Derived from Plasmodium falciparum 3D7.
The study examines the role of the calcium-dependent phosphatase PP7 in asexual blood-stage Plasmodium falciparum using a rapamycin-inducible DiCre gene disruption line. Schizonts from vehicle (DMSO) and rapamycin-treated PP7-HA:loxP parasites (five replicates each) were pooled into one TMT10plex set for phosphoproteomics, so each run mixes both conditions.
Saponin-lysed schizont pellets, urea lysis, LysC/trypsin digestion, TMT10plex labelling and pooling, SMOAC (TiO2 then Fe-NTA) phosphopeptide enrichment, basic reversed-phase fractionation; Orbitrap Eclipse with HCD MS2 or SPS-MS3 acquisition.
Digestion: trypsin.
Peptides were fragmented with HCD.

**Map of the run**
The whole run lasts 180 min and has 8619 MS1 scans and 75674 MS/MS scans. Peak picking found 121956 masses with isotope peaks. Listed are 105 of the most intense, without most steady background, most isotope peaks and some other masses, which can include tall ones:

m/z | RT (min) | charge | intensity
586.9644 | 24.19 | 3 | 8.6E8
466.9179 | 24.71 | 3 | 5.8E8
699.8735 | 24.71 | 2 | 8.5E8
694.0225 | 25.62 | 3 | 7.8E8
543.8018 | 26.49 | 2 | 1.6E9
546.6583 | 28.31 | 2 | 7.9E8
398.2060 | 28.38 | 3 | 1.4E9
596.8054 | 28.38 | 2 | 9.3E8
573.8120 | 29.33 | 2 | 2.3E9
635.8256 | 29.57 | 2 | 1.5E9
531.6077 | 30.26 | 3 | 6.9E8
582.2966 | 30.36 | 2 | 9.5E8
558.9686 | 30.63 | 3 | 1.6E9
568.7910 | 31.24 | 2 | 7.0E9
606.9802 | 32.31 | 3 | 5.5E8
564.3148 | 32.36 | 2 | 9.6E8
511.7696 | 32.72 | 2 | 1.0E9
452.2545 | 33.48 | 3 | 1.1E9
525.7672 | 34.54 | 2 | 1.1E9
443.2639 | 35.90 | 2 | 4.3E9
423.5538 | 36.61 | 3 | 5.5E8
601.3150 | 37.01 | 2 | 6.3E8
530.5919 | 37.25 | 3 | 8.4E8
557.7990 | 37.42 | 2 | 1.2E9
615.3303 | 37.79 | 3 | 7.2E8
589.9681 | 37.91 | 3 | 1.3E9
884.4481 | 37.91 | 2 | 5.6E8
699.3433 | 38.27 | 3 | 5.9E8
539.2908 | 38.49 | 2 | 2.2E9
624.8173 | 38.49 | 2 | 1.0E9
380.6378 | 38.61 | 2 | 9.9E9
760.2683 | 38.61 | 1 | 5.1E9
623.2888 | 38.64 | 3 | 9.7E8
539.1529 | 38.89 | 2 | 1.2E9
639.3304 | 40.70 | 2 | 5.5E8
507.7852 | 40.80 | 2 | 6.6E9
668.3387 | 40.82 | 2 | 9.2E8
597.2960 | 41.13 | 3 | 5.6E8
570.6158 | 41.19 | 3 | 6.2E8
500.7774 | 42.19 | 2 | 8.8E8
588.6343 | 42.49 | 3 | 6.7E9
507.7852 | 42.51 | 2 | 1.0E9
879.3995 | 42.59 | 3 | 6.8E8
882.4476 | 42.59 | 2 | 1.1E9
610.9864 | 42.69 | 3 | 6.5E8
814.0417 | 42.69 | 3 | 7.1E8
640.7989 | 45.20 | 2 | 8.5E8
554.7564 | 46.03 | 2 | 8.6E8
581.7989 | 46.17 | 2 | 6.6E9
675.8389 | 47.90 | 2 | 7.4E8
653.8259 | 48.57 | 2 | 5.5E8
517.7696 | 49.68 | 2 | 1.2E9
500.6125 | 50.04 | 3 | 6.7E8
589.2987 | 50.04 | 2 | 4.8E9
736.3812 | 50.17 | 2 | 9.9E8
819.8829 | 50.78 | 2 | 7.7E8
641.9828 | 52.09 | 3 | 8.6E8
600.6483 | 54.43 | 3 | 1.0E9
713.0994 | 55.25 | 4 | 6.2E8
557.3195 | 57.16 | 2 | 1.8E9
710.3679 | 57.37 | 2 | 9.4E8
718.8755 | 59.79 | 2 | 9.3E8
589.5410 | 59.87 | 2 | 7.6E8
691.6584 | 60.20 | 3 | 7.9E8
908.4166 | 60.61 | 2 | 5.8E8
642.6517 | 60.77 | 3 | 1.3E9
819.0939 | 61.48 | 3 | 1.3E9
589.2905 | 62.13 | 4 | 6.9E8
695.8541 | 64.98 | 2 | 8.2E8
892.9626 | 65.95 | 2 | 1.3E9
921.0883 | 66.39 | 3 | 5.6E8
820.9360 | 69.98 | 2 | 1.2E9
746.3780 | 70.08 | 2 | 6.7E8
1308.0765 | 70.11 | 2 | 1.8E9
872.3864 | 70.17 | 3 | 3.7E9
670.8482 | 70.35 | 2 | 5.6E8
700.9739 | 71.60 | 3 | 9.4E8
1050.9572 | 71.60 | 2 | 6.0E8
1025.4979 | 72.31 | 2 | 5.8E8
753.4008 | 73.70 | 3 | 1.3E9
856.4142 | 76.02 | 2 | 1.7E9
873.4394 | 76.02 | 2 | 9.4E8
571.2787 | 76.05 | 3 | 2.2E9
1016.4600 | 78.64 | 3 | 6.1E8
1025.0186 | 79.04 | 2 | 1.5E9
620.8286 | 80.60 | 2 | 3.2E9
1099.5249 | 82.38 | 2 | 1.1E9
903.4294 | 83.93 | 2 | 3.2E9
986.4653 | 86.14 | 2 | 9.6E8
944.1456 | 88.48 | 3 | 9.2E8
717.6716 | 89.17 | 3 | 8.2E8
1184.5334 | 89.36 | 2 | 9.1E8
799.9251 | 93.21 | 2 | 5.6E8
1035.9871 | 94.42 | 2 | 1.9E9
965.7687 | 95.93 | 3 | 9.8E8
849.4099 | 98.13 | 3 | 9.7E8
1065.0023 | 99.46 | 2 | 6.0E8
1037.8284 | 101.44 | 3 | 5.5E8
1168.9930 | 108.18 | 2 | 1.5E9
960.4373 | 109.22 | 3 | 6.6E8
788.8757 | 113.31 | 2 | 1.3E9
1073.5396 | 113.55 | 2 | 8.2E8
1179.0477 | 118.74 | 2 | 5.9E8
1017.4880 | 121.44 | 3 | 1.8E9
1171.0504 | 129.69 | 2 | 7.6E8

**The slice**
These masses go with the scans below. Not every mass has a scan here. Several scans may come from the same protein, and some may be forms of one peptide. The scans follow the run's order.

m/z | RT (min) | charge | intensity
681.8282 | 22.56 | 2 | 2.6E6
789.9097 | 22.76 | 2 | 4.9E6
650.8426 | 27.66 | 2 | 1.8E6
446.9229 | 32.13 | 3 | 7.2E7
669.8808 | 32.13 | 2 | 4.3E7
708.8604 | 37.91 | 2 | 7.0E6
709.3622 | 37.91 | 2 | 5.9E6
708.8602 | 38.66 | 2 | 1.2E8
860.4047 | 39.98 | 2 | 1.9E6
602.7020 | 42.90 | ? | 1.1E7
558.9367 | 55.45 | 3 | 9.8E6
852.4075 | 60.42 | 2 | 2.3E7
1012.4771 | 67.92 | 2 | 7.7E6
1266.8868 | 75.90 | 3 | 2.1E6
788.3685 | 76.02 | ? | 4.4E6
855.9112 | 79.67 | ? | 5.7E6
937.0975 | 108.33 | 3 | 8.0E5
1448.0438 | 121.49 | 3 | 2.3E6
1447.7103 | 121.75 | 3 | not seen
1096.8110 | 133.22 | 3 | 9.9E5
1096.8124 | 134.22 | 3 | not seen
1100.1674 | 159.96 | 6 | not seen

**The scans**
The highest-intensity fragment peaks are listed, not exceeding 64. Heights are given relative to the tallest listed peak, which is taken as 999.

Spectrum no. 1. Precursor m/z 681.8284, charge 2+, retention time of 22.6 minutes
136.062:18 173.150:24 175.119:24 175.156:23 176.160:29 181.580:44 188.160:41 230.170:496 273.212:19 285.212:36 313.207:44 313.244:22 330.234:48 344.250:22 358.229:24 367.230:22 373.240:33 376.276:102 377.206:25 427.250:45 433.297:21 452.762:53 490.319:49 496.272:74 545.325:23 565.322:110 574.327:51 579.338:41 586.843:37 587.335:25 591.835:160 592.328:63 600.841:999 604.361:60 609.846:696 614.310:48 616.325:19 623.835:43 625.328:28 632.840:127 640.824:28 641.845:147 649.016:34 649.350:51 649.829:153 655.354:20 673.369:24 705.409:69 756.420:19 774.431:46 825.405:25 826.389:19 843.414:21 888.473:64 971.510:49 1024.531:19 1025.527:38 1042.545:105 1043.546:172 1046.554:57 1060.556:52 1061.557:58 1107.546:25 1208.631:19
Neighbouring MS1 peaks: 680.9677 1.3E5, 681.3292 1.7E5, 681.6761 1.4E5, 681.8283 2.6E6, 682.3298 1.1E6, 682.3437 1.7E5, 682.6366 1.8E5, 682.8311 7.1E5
First choice: (+229.16)-M(+15.99)NS(+79.97)TNNK(+229.16) (90%)
From: Transcription factor with AP2 domain(S) (PF3D7_0212100, O96201)
Annotated peaks:
tag ion 230.170
y1 376.276
b1 377.206
b2-CH4SO 427.250
y2 490.319
y3-NH3 587.335
y3 604.361
parent-H3PO4++ 632.840
parent-CH4SO++ 649.829
y4 705.409
y5-H3PO4 774.431
y6-H3PO4 888.473

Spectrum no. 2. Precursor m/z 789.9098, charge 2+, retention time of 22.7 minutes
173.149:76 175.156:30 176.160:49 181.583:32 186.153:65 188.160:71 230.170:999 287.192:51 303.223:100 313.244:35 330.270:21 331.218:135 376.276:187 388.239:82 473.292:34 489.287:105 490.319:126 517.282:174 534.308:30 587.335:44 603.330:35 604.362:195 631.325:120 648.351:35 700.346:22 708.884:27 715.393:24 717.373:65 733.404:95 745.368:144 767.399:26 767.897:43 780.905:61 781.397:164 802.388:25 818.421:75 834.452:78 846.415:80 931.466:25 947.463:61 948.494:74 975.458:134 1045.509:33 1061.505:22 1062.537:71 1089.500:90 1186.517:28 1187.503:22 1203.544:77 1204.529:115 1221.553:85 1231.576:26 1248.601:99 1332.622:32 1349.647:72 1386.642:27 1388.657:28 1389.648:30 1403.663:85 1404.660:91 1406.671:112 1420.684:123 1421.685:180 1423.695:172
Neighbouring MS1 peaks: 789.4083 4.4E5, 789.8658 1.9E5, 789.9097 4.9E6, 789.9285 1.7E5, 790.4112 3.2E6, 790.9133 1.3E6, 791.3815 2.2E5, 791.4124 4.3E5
First choice: (+229.16)-TGENNTENNK(+229.16) (99%)
From: Transcription factor with AP2 domain(S) (PF3D7_0212100, O96201)
Annotated peaks:
tag ion 230.170
a1 303.223
b1 331.218
y1 376.276
b2 388.239
y2-NH3 473.292
a3 489.287
y2 490.319
b3 517.282
y3-NH3 587.335
a4 603.330
y3 604.362
b4 631.325
y4-H2O 715.393
a5 717.373
y4 733.404
b5 745.368
parent-H2O++ 780.905
parent-NH3++ 781.397
a6 818.421
y5 834.452
b6 846.415
y6-NH3 931.466
a7 947.463
y6 948.494
b7 975.458
y7-NH3 1045.509
a8 1061.505
y7 1062.537
b8 1089.500
b9-NH3 1186.517
b9 1203.544
y9-NH3 1231.576
y9 1248.601

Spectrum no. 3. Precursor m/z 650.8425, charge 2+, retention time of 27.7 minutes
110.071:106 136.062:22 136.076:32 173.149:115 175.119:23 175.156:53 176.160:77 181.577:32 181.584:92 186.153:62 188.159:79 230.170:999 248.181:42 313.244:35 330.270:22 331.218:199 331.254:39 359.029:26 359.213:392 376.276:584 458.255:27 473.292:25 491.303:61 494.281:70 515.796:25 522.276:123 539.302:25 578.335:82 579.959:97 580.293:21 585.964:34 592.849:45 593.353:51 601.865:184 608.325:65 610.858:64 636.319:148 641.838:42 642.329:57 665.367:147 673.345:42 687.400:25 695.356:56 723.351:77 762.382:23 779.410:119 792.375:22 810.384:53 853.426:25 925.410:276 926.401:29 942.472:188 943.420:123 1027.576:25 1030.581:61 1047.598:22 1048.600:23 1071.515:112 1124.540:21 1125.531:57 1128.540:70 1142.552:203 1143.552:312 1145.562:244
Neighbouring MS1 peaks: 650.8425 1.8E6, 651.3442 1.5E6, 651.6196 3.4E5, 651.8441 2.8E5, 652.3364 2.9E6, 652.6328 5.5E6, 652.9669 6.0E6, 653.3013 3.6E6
First choice: (+229.16)-EYNSSDK(+229.16) (99%)
From: Rh5-interacting protein (RIPR, O97302)
Annotated peaks:
imm. Y 136.076
tag ion 230.170
a1 331.218
b1 359.213
y1 376.276
y2-H2O 473.292
y2 491.303
a2 494.281
b2 522.276
y3 578.335
a3 608.325
b3 636.319
parent-H2O++ 641.838
parent-NH3++ 642.329
y4 665.367
a4 695.356
b4 723.351
y5-NH3 762.382
y5 779.410
b5-H2O 792.375
b5 810.384
b6 925.410
y6 942.472

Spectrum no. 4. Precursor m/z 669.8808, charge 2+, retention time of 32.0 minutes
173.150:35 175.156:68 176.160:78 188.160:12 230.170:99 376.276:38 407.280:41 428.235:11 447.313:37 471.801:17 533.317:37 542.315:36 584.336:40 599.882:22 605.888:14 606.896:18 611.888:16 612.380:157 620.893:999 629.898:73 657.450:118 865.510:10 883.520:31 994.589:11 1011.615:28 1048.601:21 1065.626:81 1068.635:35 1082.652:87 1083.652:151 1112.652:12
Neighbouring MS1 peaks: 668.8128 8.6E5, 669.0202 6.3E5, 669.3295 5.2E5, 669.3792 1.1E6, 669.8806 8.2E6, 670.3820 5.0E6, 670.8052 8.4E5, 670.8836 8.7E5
First choice: (+229.16)-S(+79.97)ERPIAK(+229.16) (99%)
From: Uncharacterized protein (PF3D7_0913800, Q8I314)
Annotated peaks:
tag ion 230.170
y1 376.276
y5++ 407.280
b2-H3PO4 428.235
y2 447.313
y6++ 471.801
b3-H3PO4 584.336
parent-H3PO4++ 620.893
y4 657.450
b6-H3PO4 865.510

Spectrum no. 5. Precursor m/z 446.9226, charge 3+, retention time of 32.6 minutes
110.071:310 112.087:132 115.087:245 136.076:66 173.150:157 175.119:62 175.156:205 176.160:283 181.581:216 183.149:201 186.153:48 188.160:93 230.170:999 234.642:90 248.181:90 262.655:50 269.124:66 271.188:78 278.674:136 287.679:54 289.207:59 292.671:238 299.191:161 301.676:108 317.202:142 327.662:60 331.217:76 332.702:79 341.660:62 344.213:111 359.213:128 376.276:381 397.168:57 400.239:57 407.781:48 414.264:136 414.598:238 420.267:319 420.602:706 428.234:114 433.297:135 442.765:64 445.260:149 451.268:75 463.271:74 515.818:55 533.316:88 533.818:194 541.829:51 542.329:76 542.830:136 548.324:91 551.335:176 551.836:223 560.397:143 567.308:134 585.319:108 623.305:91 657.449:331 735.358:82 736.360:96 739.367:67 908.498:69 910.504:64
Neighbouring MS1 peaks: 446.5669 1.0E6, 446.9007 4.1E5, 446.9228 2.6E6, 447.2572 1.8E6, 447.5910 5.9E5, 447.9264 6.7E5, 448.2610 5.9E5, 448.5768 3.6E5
First choice: (+229.16)-S(+79.97)ERPIAK(+229.16) (98%)
From: Uncharacterized protein (PF3D7_0913800, Q8I314)
Annotated peaks:
imm. R-NH3 112.087
tag ion 230.170
b3-H3PO4++ 292.671
b3++ 341.660
y1 376.276
b1 397.168
parent-H3PO4+++ 414.264
b2-H3PO4 428.234
y3 560.397
y4 657.449

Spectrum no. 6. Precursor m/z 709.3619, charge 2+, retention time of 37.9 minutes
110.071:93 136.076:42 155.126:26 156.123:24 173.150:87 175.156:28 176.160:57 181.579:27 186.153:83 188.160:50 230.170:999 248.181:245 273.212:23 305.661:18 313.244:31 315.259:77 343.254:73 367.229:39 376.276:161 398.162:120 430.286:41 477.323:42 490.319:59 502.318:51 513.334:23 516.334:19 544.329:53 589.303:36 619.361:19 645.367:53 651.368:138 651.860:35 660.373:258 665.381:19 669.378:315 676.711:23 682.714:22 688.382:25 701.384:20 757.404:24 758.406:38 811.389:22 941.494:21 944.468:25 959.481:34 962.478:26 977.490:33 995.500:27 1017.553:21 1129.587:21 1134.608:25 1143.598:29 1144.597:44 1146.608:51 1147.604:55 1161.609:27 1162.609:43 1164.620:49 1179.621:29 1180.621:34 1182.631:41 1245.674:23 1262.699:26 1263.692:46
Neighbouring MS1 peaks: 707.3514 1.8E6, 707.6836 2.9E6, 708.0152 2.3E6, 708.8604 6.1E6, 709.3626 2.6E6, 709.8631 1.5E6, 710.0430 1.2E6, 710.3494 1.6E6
First choice: (+229.16)-LSNSS(+79.97)ENK(+229.16) via the M+1 peak (65%); else (+229.16)-LSNS(+79.97)SENK(+229.16) via the M+1 peak (25%)
Positional isomers that this scan does not fully resolve.
From: Transcription factor with AP2 domain(S) (PF3D7_0212100, O96201)
Annotated peaks for the leading candidate:
tag ion 230.170
a1 315.259
b1 343.254
y1 376.276
b2 430.286
y2 490.319
a3 516.334
b3 544.329
y3 619.361
y4-H3PO4 688.382

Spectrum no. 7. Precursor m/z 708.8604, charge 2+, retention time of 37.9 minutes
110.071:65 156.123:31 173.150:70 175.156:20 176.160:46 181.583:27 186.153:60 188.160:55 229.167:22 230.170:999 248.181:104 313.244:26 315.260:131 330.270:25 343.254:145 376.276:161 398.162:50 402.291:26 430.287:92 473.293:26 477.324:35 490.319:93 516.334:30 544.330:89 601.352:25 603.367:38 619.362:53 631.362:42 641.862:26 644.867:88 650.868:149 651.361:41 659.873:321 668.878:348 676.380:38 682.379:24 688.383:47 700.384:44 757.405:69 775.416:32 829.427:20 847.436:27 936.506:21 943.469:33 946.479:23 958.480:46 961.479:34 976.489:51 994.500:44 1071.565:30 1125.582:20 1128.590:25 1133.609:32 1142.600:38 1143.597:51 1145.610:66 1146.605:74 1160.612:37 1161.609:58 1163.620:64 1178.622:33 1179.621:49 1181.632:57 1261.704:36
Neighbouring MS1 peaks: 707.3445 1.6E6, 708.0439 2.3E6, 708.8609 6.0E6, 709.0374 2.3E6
First choice: (+229.16)-LSNSS(+79.97)ENK(+229.16) (99%)
From: Transcription factor with AP2 domain(S) (PF3D7_0212100, O96201)
Annotated peaks:
tag ion 230.170
a1 315.260
b1 343.254
y1 376.276
a2 402.291
b2 430.287
y2-NH3 473.293
y2 490.319
a3 516.334
b3 544.330
y3-H2O 601.352
a4 603.367
y3 619.362
b4 631.362
parent-H3PO4++ 659.873
y4-H3PO4 688.383
b5-H3PO4 700.384
y5-H3PO4 775.416
b6-H3PO4 829.427
b7-H3PO4 943.469
y7-H3PO4 976.489

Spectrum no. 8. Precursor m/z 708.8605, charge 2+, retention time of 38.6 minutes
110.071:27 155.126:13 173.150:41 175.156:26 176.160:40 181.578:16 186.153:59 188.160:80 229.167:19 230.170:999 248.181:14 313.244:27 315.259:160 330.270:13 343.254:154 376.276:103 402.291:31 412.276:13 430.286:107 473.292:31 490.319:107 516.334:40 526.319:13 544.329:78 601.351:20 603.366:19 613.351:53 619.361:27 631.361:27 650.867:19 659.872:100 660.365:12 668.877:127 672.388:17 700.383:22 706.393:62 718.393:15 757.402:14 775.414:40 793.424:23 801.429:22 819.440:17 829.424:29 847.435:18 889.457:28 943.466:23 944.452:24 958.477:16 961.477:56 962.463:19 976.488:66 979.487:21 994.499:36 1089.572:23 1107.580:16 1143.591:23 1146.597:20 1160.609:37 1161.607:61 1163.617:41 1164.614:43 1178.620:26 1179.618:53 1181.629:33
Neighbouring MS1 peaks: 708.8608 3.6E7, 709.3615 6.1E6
Same precursor as scan 7. A modification may sit on another residue here, which would move the fragments between the two sites. The peaks in common include scan 7's b1, b2, b3, y1, y2 and y3.
First choice: (+229.16)-LSNS(+79.97)SENK(+229.16) (75%); else (+229.16)-LSNSS(+79.97)ENK(+229.16) (25%)
Positional isomers that this scan does not fully resolve.
From: Transcription factor with AP2 domain(S) (PF3D7_0212100, O96201)
Annotated peaks for the leading candidate:
tag ion 230.170
a1 315.259
b1 343.254
y1 376.276
a2 402.291
b2-H2O 412.276
b2 430.286
y2-NH3 473.292
y2 490.319
a3 516.334
b3-H2O 526.319
b3 544.329
y3-H2O 601.351
b4-H3PO4 613.351
y3 619.361
parent-H3PO4++ 659.872
b5-H3PO4 700.383
y4 706.393
y5-H3PO4 775.414
b6-H3PO4 829.424
y6-H3PO4 889.457
b7-H3PO4 943.466
y7-H3PO4 976.488

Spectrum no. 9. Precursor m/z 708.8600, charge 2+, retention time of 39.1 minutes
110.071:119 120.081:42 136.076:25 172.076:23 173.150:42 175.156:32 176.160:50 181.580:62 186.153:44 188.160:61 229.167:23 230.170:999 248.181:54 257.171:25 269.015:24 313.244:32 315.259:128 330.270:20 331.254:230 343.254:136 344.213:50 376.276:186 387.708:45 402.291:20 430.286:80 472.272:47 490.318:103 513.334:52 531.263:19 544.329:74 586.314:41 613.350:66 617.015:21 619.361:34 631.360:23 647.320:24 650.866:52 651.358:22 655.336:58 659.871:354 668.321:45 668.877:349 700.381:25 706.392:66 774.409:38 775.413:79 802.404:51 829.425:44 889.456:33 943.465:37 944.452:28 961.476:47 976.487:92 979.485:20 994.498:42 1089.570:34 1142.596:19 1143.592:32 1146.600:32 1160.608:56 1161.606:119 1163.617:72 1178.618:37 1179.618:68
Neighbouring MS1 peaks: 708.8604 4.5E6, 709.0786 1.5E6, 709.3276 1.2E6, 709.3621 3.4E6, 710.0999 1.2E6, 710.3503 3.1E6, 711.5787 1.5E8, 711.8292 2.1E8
Same precursor as scan 7. A modification may sit on another residue here, which would move the fragments between the two sites. Shared peaks include that scan's b1, b2, b3, y1, y2 and y3.
First choice: (+229.16)-LSNS(+79.97)SENK(+229.16) (70%); else (+229.16)-LSNSS(+79.97)ENK(+229.16) (30%)
Positional isomers that this scan does not fully resolve.
From: Transcription factor with AP2 domain(S) (PF3D7_0212100, O96201)
Annotated peaks for the leading candidate:
tag ion 230.170
a1 315.259
b1 343.254
y1 376.276
a2 402.291
b2 430.286
y2 490.318
b3 544.329
b4-H3PO4 613.350
y3 619.361
parent-H3PO4++ 659.871
b5-H3PO4 700.381
y4 706.392
y5-H3PO4 775.413
b6-H3PO4 829.425
y6-H3PO4 889.456
b7-H3PO4 943.465
y7-H3PO4 976.487

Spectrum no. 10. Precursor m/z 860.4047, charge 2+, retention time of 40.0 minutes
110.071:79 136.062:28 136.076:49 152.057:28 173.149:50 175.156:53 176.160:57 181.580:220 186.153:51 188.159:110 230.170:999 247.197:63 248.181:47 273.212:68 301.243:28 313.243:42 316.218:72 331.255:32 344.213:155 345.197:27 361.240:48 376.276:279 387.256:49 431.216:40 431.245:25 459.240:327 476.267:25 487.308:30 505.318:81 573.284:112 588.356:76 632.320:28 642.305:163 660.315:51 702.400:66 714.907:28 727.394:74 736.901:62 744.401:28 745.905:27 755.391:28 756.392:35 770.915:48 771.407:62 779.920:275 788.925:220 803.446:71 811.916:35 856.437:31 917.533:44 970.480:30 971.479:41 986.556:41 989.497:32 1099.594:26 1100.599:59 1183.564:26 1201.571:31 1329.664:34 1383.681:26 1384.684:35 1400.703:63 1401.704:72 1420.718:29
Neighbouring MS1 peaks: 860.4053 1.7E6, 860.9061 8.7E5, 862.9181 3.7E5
First choice: (+229.16)-NDNSIT(+79.97)NM(+15.99)EK(+229.16) (80%); else (+229.16)-NDNS(+79.97)ITNM(+15.99)EK(+229.16) (15%)
Positional isomers that this scan does not fully resolve.
From: Transcription factor with AP2 domain(S) (PF3D7_0212100, O96201)
Annotated peaks for the leading candidate:
tag ion 230.170
a1 316.218
b1 344.213
y1 376.276
a2 431.245
b2 459.240
y2-H2O 487.308
y2 505.318
b3 573.284
y3-CH4SO 588.356
a4 632.320
b4-H2O 642.305
b4 660.315
y4-CH4SO 702.400
b5-H2O 755.391
b6-H3PO4 856.437
b7-H3PO4 970.480

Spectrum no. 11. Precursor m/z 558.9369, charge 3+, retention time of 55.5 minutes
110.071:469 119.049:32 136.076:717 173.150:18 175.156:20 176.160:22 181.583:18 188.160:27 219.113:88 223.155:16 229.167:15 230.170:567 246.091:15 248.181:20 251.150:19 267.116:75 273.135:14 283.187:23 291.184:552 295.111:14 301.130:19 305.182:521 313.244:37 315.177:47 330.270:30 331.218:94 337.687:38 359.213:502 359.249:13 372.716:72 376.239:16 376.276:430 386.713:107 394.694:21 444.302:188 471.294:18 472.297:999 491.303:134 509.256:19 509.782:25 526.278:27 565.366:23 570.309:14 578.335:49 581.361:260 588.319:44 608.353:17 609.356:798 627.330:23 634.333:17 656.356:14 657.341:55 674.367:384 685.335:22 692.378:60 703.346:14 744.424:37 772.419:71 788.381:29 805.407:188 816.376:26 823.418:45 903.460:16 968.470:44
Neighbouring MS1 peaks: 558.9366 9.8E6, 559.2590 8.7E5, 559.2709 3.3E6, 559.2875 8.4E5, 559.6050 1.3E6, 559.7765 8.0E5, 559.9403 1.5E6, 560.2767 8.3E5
First choice: (+229.16)-ELHYMNS(+79.97)DK(+229.16) (99%)
From: Transcription factor with AP2 domain(S) (PF3D7_0212100, O96201)
Annotated peaks:
imm. H 110.071
imm. Y 136.076
internal LH-CO 223.155
tag ion 230.170
internal MN 246.091
internal LH 251.150
internal YM-CO 267.116
internal HY-CO 273.135
internal YM 295.111
internal HY 301.130
b3++ 305.182
a1 331.218
y4-H3PO4++ 337.687
b1 359.213
y1-NH3 359.249
y1 376.276
b4++ 386.713
a2 444.302
b2 472.297
y2 491.303
b6++ 509.256
parent-H3PO4+++ 526.278
a3 581.361
b3 609.356
y4-H3PO4 674.367
a4 744.424
b4 772.419
y5-H3PO4 805.407
b5 903.460
y6-H3PO4 968.470

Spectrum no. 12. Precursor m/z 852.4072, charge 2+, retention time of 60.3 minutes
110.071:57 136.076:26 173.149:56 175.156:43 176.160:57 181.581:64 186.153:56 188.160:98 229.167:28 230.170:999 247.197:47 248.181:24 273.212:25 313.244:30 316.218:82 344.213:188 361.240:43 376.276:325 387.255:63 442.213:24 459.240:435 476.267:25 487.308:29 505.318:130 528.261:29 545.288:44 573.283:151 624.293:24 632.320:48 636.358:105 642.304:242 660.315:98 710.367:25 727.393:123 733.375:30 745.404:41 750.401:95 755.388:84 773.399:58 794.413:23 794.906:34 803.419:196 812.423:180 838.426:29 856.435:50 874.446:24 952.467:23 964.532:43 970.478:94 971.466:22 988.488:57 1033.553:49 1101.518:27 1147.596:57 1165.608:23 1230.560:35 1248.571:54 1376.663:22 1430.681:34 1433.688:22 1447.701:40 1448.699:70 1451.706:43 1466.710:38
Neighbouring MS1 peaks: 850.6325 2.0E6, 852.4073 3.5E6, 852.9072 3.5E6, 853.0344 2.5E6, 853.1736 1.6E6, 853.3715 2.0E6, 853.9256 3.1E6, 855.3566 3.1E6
First choice: (+229.16)-NDNSIT(+79.97)NMEK(+229.16) (75%); else (+229.16)-NDNS(+79.97)ITNMEK(+229.16) (25%)
Positional isomers that this scan does not fully resolve.
From: Transcription factor with AP2 domain(S) (PF3D7_0212100, O96201)
Annotated peaks for the leading candidate:
tag ion 230.170
a1 316.218
b1 344.213
y1 376.276
b2-NH3 442.213
b2 459.240
y2-H2O 487.308
y2 505.318
a3 545.288
b3 573.283
a4 632.320
y3 636.358
b4-H2O 642.304
b4 660.315
y4-NH3 733.375
a5 745.404
y4 750.401
b5-H2O 755.388
b5 773.399
parent-H3PO4++ 803.419
b6-H3PO4 856.435
b7-H3PO4 970.478
y7-H3PO4 1033.553
b8-H3PO4 1101.518
y8-H3PO4 1147.596
b9-H3PO4 1230.560

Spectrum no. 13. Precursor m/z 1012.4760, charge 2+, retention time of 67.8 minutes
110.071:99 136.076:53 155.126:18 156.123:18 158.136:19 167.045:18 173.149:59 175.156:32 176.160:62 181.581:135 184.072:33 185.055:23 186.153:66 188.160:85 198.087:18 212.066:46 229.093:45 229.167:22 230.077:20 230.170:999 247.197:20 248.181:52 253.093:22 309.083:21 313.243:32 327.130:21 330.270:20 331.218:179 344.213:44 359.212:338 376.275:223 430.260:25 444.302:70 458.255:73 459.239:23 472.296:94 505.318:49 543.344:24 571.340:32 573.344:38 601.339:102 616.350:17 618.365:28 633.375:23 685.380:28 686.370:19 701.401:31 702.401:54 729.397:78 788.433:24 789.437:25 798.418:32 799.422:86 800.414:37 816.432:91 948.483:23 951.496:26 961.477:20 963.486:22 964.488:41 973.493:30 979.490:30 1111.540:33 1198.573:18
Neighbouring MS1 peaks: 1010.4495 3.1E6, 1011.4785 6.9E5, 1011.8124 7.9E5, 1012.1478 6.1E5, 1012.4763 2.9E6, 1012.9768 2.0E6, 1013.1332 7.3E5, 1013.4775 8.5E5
First choice: (+229.16)-EIEQSYMNS(+79.97)QEK(+229.16) (99%)
From: Transcription factor with AP2 domain(S) (PF3D7_0212100, O96201)
Annotated peaks:
imm. Y 136.076
tag ion 230.170
a1 331.218
b1 359.212
y1 376.275
a2 444.302
b2 472.296
y2 505.318
a3 573.344
b3 601.339
y3-NH3 616.350
y3 633.375
a4 701.401
y4-H3PO4 702.401
b4 729.397
a5 788.433
a5 M+1 789.437
b5-H2O 798.418
b5 816.432
a6 951.496
b6-H2O 961.477
parent-H3PO4++ 963.486
b6 979.490

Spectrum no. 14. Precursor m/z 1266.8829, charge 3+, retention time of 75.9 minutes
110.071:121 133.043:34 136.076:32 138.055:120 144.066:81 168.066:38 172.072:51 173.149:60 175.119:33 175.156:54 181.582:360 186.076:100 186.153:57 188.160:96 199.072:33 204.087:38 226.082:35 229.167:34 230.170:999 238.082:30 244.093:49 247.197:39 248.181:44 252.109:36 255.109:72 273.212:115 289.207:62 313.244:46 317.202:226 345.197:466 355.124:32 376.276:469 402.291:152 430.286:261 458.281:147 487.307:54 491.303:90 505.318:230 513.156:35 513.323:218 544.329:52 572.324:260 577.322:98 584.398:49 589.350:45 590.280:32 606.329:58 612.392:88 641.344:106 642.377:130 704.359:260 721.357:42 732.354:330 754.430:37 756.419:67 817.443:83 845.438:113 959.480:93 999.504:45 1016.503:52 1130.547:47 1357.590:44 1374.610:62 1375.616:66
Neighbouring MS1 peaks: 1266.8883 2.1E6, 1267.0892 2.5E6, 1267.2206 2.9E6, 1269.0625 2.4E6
First choice: (+229.16)-DINC(+57.02)INGNEDIGLNAS(+79.97)C(+57.02)EQNEENENHEK(+229.16) via the M+1 peak (60%); else (+229.16)-DINC(+57.02)INGNEDIGLN(+0.98)AS(+79.97)C(+57.02)EQNEENENHEK(+229.16) (15%); else (+229.16)-DINC(+57.02)INGNEDIGLNAS(+79.97)C(+57.02)EQN(+0.98)EENENHEK(+229.16) (15%); else (+229.16)-DINC(+57.02)INGNEDIGLNAS(+79.97)C(+57.02)EQ(+0.98)NEENENHEK(+229.16) (5%)
The 1 Da shift has two readings: isotope or deamidation.
From: Transcription factor with AP2 domain(S) (PF3D7_0212100, O96201)
Annotated peaks for the leading candidate:
imm. H 110.071
imm. C(cam) 133.043
internal NG 172.072
internal NE-H2O 226.082
tag ion 230.170
internal NE 244.093
internal NH 252.109
a1 317.202
b1 345.197
y1 376.276
a2 430.286
b2 458.281
y2-H2O 487.307
y2 505.318
a3 544.329
b3 572.324
y3 642.377
a4 704.359
b4 732.354
y4 756.419
a5 817.443
b5 845.438
b6 959.480
y6 999.504
b7 1016.503
b8 1130.547
b10-NH3 1357.590
b10 1374.610
b10 M+1 1375.616

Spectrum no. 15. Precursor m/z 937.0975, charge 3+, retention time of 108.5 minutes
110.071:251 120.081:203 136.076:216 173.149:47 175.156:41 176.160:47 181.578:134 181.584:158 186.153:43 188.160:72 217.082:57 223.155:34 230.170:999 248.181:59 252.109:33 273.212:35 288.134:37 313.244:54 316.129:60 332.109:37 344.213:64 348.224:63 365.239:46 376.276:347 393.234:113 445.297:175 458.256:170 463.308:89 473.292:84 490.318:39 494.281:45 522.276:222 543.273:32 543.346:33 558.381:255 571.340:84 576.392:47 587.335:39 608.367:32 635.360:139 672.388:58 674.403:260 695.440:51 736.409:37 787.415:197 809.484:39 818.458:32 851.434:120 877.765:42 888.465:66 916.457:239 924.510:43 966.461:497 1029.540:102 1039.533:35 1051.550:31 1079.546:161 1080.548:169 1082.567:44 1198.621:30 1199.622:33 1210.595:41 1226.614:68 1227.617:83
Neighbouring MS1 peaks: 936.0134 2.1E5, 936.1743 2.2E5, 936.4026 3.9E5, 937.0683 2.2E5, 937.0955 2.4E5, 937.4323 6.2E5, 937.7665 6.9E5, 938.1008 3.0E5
First choice: (+229.16)-YEITDDLFM(+15.99)QGNDDNHLS(+79.97)K(+229.16) (99%)
From: Transcription factor with AP2 domain(S) (PF3D7_0212100, O96201)
Annotated peaks:
imm. H 110.071
imm. F 120.081
imm. Y 136.076
internal TD 217.082
y2-H3PO4++ 223.155
tag ion 230.170
internal NH 252.109
internal TDD 332.109
y4-H3PO4++ 348.224
a1 365.239
y1 376.276
b1 393.234
y2-H3PO4 445.297
a2 494.281
b2 522.276
y2 543.273
y3-H3PO4 558.381
b3 635.360
y4-H3PO4 695.440
b4 736.409
y5-H3PO4 809.484
b5 851.434
y6-H3PO4 924.510
b6 966.461
y7-H3PO4 1039.533
a7 1051.550
b7 1079.546
b7 M+1 1080.548
a8 1198.621
a8 M+1 1199.622
y9-H3PO4 1210.595
b8 1226.614
b8 M+1 1227.617

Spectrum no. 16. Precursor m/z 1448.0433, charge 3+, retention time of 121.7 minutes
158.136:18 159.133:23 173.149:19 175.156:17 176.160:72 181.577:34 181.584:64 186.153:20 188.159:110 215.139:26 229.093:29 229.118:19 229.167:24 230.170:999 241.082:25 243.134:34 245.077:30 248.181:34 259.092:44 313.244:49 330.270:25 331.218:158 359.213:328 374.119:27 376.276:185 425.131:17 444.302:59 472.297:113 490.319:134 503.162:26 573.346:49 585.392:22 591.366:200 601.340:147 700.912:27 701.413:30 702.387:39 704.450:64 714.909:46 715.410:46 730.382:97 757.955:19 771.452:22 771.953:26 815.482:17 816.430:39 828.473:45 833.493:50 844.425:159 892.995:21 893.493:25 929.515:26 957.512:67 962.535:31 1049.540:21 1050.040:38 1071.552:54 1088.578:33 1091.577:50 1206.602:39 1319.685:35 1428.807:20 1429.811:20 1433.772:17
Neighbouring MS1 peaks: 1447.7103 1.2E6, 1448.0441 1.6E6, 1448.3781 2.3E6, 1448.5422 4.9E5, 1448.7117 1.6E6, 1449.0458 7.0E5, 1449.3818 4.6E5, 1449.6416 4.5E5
First choice: (+229.16)-EIEENINK(+229.16)LNEES(+79.97)DENNNLEILDEEEITNK(+229.16) via the M+1 peak (95%)
From: Transcription factor with AP2 domain(S) (PF3D7_0212100, O96201)
Annotated peaks:
internal IT 215.139
internal NN 229.093
internal LD 229.118
tag ion 230.170
internal EE-H2O 241.082
internal IE 243.134
internal DE 245.077
internal EE 259.092
a1 331.218
b1 359.213
internal DEE 374.119
y1 376.276
a2 444.302
b2 472.297
y2 490.319
internal DEEE 503.162
a3 573.346
internal INK(+229.16) 585.392
y3 591.366
b3 601.340
a4 702.387
y4 704.450
b8++ 714.909
b8++ M+1 715.410
b4 730.382
b9++ 771.452
b9++ M+1 771.953
y5-H2O 815.482
a5 816.430
b10++ 828.473
y5 833.493
b5 844.425
b11++ 892.995
b11++ M+1 893.493
a6 929.515
b6 957.512
y6 962.535
b14-H3PO4++ 1049.540
b14-H3PO4++ M+1 1050.040
b7 1071.552
y7 1091.577
y8 1206.602
y9 1319.685
b8 1428.807
b8 M+1 1429.811

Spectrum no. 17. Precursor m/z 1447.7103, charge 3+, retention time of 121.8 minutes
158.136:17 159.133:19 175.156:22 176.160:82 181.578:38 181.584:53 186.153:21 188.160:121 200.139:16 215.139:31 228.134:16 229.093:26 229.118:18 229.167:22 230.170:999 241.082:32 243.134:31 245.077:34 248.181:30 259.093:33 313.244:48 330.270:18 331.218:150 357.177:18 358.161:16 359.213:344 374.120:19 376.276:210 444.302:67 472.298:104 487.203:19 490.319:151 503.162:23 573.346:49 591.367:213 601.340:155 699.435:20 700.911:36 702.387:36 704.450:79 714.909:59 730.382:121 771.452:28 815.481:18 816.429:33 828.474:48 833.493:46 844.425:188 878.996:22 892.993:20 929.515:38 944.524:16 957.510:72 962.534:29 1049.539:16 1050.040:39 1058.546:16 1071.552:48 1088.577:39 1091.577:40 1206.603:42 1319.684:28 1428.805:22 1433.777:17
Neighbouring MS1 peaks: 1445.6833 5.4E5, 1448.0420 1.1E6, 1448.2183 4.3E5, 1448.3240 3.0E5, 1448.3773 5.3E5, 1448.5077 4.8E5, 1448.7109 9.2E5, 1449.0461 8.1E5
First choice: (+229.16)-EIEENINK(+229.16)LNEES(+79.97)DENNNLEILDEEEITNK(+229.16) (99%)
From: Transcription factor with AP2 domain(S) (PF3D7_0212100, O96201)
Annotated peaks:
internal NI-CO 200.139
internal IT 215.139
internal NI 228.134
internal NN 229.093
internal LD 229.118
tag ion 230.170
internal EE-H2O 241.082
internal IE 243.134
internal DE 245.077
internal EE 259.093
a1 331.218
internal ENI 357.177
internal LDE 358.161
b1 359.213
internal DEE 374.120
y1 376.276
a2 444.302
b2 472.298
internal LDEE 487.203
y2 490.319
internal DEEE 503.162
a3 573.346
y3 591.367
b3 601.340
internal NINK(+229.16) 699.435
a4 702.387
y4 704.450
b8++ 714.909
b4 730.382
b9++ 771.452
y5-H2O 815.481
a5 816.429
b10++ 828.474
y5 833.493
b5 844.425
b11++ 892.993
a6 929.515
y6-H2O 944.524
b6 957.510
y6 962.534
b14-H3PO4++ 1049.539
b14-H3PO4++ M+1 1050.040
b7 1071.552
y7 1091.577
y8 1206.603
y9 1319.684
b8 1428.805

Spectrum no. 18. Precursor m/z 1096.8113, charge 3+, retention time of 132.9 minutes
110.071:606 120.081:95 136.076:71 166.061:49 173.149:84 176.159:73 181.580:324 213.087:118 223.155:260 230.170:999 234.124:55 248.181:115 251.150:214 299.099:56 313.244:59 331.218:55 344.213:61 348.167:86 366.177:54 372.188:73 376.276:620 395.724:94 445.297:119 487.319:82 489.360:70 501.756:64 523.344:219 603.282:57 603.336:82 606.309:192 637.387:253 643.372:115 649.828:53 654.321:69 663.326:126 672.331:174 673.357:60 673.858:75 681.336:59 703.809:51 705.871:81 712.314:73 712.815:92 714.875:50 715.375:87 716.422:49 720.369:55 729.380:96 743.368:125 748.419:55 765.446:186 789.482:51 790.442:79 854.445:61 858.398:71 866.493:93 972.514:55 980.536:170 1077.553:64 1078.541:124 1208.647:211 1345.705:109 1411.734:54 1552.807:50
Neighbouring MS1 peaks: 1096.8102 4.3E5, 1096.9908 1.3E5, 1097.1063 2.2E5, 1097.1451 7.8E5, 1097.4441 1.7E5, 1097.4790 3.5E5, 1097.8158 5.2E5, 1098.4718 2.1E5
First choice: (+229.16)-TRS(+79.97)SFS(+79.97)S(+79.97)VDS(+79.97)NIIHIDNTQNFK(+229.16) (60%); else (+229.16)-TRSS(+79.97)FS(+79.97)S(+79.97)VDS(+79.97)NIIHIDNTQNFK(+229.16) (30%)
Positional isomers that this scan does not fully resolve.
From: Transcription factor with AP2 domain(S) (PF3D7_0212100, O96201)
Annotated peaks for the leading candidate:
imm. H 110.071
imm. F 120.081
internal IH-CO 223.155
tag ion 230.170
internal IH 251.150
b1 331.218
internal HID 366.177
y1 376.276
b5-H3PO4++ 395.724
b2 487.319
y2 523.344
y3 637.387
b4-H3PO4 643.372
b3 654.321
y9++ 673.357
y9++ M+1 673.858
y4-NH3 748.419
y4 765.446
b5-H3PO4 790.442
y5 866.493
y6 980.536
y7-H2O 1077.553
y7-NH3 1078.541
y8 1208.647
y9 1345.705

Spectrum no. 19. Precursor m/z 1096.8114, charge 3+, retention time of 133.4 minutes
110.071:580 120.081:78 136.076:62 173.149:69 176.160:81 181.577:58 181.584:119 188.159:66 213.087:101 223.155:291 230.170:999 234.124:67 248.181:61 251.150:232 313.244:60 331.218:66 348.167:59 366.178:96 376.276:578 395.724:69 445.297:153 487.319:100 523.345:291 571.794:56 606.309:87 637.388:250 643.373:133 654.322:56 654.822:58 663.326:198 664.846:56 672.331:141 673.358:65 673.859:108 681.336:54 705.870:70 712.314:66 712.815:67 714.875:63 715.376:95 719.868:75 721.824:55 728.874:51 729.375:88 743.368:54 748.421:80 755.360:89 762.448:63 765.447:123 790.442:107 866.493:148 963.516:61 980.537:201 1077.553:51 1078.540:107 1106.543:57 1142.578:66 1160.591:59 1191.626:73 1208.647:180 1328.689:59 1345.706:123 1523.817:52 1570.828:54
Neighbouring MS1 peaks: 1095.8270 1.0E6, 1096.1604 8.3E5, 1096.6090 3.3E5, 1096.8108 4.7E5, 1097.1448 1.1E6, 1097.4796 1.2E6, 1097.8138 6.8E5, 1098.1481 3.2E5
First choice: (+229.16)-TRS(+79.97)SFS(+79.97)S(+79.97)VDS(+79.97)NIIHIDNTQNFK(+229.16) (40%); else (+229.16)-TRSS(+79.97)FS(+79.97)S(+79.97)VDS(+79.97)NIIHIDNTQNFK(+229.16) (30%); else other (30%)
Positional isomers that this scan does not fully resolve.
From: Transcription factor with AP2 domain(S) (PF3D7_0212100, O96201), if the peptide is right
Annotated peaks for the leading candidate:
imm. H 110.071
imm. F 120.081
internal IH-CO 223.155
tag ion 230.170
internal IH 251.150
b1 331.218
internal HID 366.178
y1 376.276
b5-H3PO4++ 395.724
b2 487.319
y2 523.345
y3 637.388
b4-H3PO4 643.373
b3 654.322
y9-NH3++ 664.846
y9++ 673.358
y4-NH3 748.421
y4 765.447
b5-H3PO4 790.442
y5 866.493
y6-NH3 963.516
y6 980.537
y7-H2O 1077.553
y7-NH3 1078.540
y8-NH3 1191.626
y8 1208.647
y9-NH3 1328.689
y9 1345.706

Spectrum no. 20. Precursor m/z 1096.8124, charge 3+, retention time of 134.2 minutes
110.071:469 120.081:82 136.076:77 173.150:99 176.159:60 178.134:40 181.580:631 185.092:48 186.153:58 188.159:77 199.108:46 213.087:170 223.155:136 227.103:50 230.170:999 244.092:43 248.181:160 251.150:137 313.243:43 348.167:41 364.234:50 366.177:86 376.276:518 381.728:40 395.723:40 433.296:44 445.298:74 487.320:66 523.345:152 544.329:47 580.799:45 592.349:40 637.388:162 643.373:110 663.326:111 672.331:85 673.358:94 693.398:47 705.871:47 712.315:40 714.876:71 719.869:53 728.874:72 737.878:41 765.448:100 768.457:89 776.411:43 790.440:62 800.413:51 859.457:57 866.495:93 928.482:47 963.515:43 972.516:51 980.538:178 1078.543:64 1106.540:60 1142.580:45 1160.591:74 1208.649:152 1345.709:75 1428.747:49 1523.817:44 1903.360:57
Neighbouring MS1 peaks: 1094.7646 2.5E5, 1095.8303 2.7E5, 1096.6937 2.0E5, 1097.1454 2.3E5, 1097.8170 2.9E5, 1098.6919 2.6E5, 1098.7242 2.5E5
First choice: (+229.16)-TRSS(+79.97)FS(+79.97)S(+79.97)VDS(+79.97)NIIHIDNTQNFK(+229.16) (45%); else (+229.16)-TRS(+79.97)SFS(+79.97)S(+79.97)VDS(+79.97)NIIHIDNTQNFK(+229.16) (35%); else (+229.16)-T(+79.97)RSSFS(+79.97)S(+79.97)VDS(+79.97)NIIHIDNTQNFK(+229.16) (5%)
Positional isomers that this scan does not fully resolve.
From: Transcription factor with AP2 domain(S) (PF3D7_0212100, O96201)
Annotated peaks for the leading candidate:
imm. H 110.071
imm. F 120.081
tag ion 230.170
internal IIH 364.234
internal HID 366.177
y1 376.276
b5-H3PO4++ 395.723
b2 487.320
y2 523.345
y3 637.388
b4-H3PO4 643.373
y9++ 673.358
y4 765.448
b5-H3PO4 790.440
y5 866.495
y6-NH3 963.515
y6 980.538
y7-NH3 1078.543
y8 1208.649
y9 1345.709

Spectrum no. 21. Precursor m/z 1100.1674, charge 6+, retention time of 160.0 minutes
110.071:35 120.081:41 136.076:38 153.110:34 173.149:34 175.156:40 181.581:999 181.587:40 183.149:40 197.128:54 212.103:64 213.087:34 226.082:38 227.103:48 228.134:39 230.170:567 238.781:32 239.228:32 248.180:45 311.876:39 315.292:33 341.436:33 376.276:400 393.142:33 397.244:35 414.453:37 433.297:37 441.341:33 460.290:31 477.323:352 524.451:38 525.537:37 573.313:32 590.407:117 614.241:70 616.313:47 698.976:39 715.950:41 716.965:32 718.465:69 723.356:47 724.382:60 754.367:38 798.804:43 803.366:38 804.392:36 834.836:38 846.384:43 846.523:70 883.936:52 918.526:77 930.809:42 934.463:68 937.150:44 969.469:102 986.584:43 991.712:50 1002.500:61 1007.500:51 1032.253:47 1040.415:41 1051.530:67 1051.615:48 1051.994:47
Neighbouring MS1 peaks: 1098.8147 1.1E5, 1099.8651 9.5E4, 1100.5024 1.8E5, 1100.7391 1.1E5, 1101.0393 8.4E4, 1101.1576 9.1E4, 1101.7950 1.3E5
First choice: none found

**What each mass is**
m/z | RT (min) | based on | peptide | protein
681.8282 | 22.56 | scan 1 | (+229.16)-M(+15.99)NS(+79.97)TNNK(+229.16) | Transcription factor with AP2 domain(S) (O96201)
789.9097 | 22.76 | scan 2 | (+229.16)-TGENNTENNK(+229.16) | Transcription factor with AP2 domain(S) (O96201)
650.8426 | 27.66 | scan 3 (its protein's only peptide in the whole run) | (+229.16)-EYNSSDK(+229.16) | RIPR (rests on one peptide)
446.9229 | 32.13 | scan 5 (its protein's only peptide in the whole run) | (+229.16)-S(+79.97)ERPIAK(+229.16) | Uncharacterized protein (Q8I314) (rests on one peptide)
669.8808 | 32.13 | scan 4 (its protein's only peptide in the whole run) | (+229.16)-S(+79.97)ERPIAK(+229.16) | Uncharacterized protein (Q8I314) (rests on one peptide)
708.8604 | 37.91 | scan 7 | (+229.16)-LSNSS(+79.97)ENK(+229.16) | Transcription factor with AP2 domain(S) (O96201)
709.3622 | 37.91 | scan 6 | (+229.16)-LSNSS(+79.97)ENK(+229.16) via the M+1 peak (site uncertain) | Transcription factor with AP2 domain(S) (O96201)
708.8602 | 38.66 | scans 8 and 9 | (+229.16)-LSNS(+79.97)SENK(+229.16) (site uncertain) | Transcription factor with AP2 domain(S) (O96201)
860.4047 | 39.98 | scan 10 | (+229.16)-NDNSIT(+79.97)NM(+15.99)EK(+229.16) (site uncertain) | Transcription factor with AP2 domain(S) (O96201)
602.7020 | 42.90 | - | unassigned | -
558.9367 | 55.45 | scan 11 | (+229.16)-ELHYMNS(+79.97)DK(+229.16) | Transcription factor with AP2 domain(S) (O96201)
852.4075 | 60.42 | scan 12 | (+229.16)-NDNSIT(+79.97)NMEK(+229.16) (site uncertain) | Transcription factor with AP2 domain(S) (O96201)
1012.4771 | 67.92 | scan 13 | (+229.16)-EIEQSYMNS(+79.97)QEK(+229.16) | Transcription factor with AP2 domain(S) (O96201)
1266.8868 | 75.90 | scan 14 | (+229.16)-DINC(+57.02)INGNEDIGLNAS(+79.97)C(+57.02)EQNEENENHEK(+229.16) via the M+1 peak (uncertain) | Transcription factor with AP2 domain(S) (O96201)
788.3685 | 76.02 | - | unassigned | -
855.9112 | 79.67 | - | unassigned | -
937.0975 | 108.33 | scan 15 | (+229.16)-YEITDDLFM(+15.99)QGNDDNHLS(+79.97)K(+229.16) | Transcription factor with AP2 domain(S) (O96201)
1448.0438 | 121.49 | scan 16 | (+229.16)-EIEENINK(+229.16)LNEES(+79.97)DENNNLEILDEEEITNK(+229.16) via the M+1 peak | Transcription factor with AP2 domain(S) (O96201)
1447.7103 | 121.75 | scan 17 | (+229.16)-EIEENINK(+229.16)LNEES(+79.97)DENNNLEILDEEEITNK(+229.16) | Transcription factor with AP2 domain(S) (O96201)
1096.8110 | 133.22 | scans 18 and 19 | (+229.16)-TRS(+79.97)SFS(+79.97)S(+79.97)VDS(+79.97)NIIHIDNTQNFK(+229.16) (site uncertain) | Transcription factor with AP2 domain(S) (O96201)
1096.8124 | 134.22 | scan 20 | (+229.16)-TRSS(+79.97)FS(+79.97)S(+79.97)VDS(+79.97)NIIHIDNTQNFK(+229.16) (site uncertain) | Transcription factor with AP2 domain(S) (O96201)
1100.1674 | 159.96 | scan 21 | unassigned | -

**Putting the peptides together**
- Scans 1, 2, 6, 7, 8, 9, 10, 11, 12, 13, 14, 15, 16, 17, 18 and 20: 10 peptides of Transcription factor with AP2 domain(S) (PF3D7_0212100, O96201). These scans cover residues 74-82, 632-638, 1240-1249, 1440-1469, 1688-1734, 1742-1751, 1776-1805 and 1827-1838 of its 1844 residues. Scan 19 may belong here too.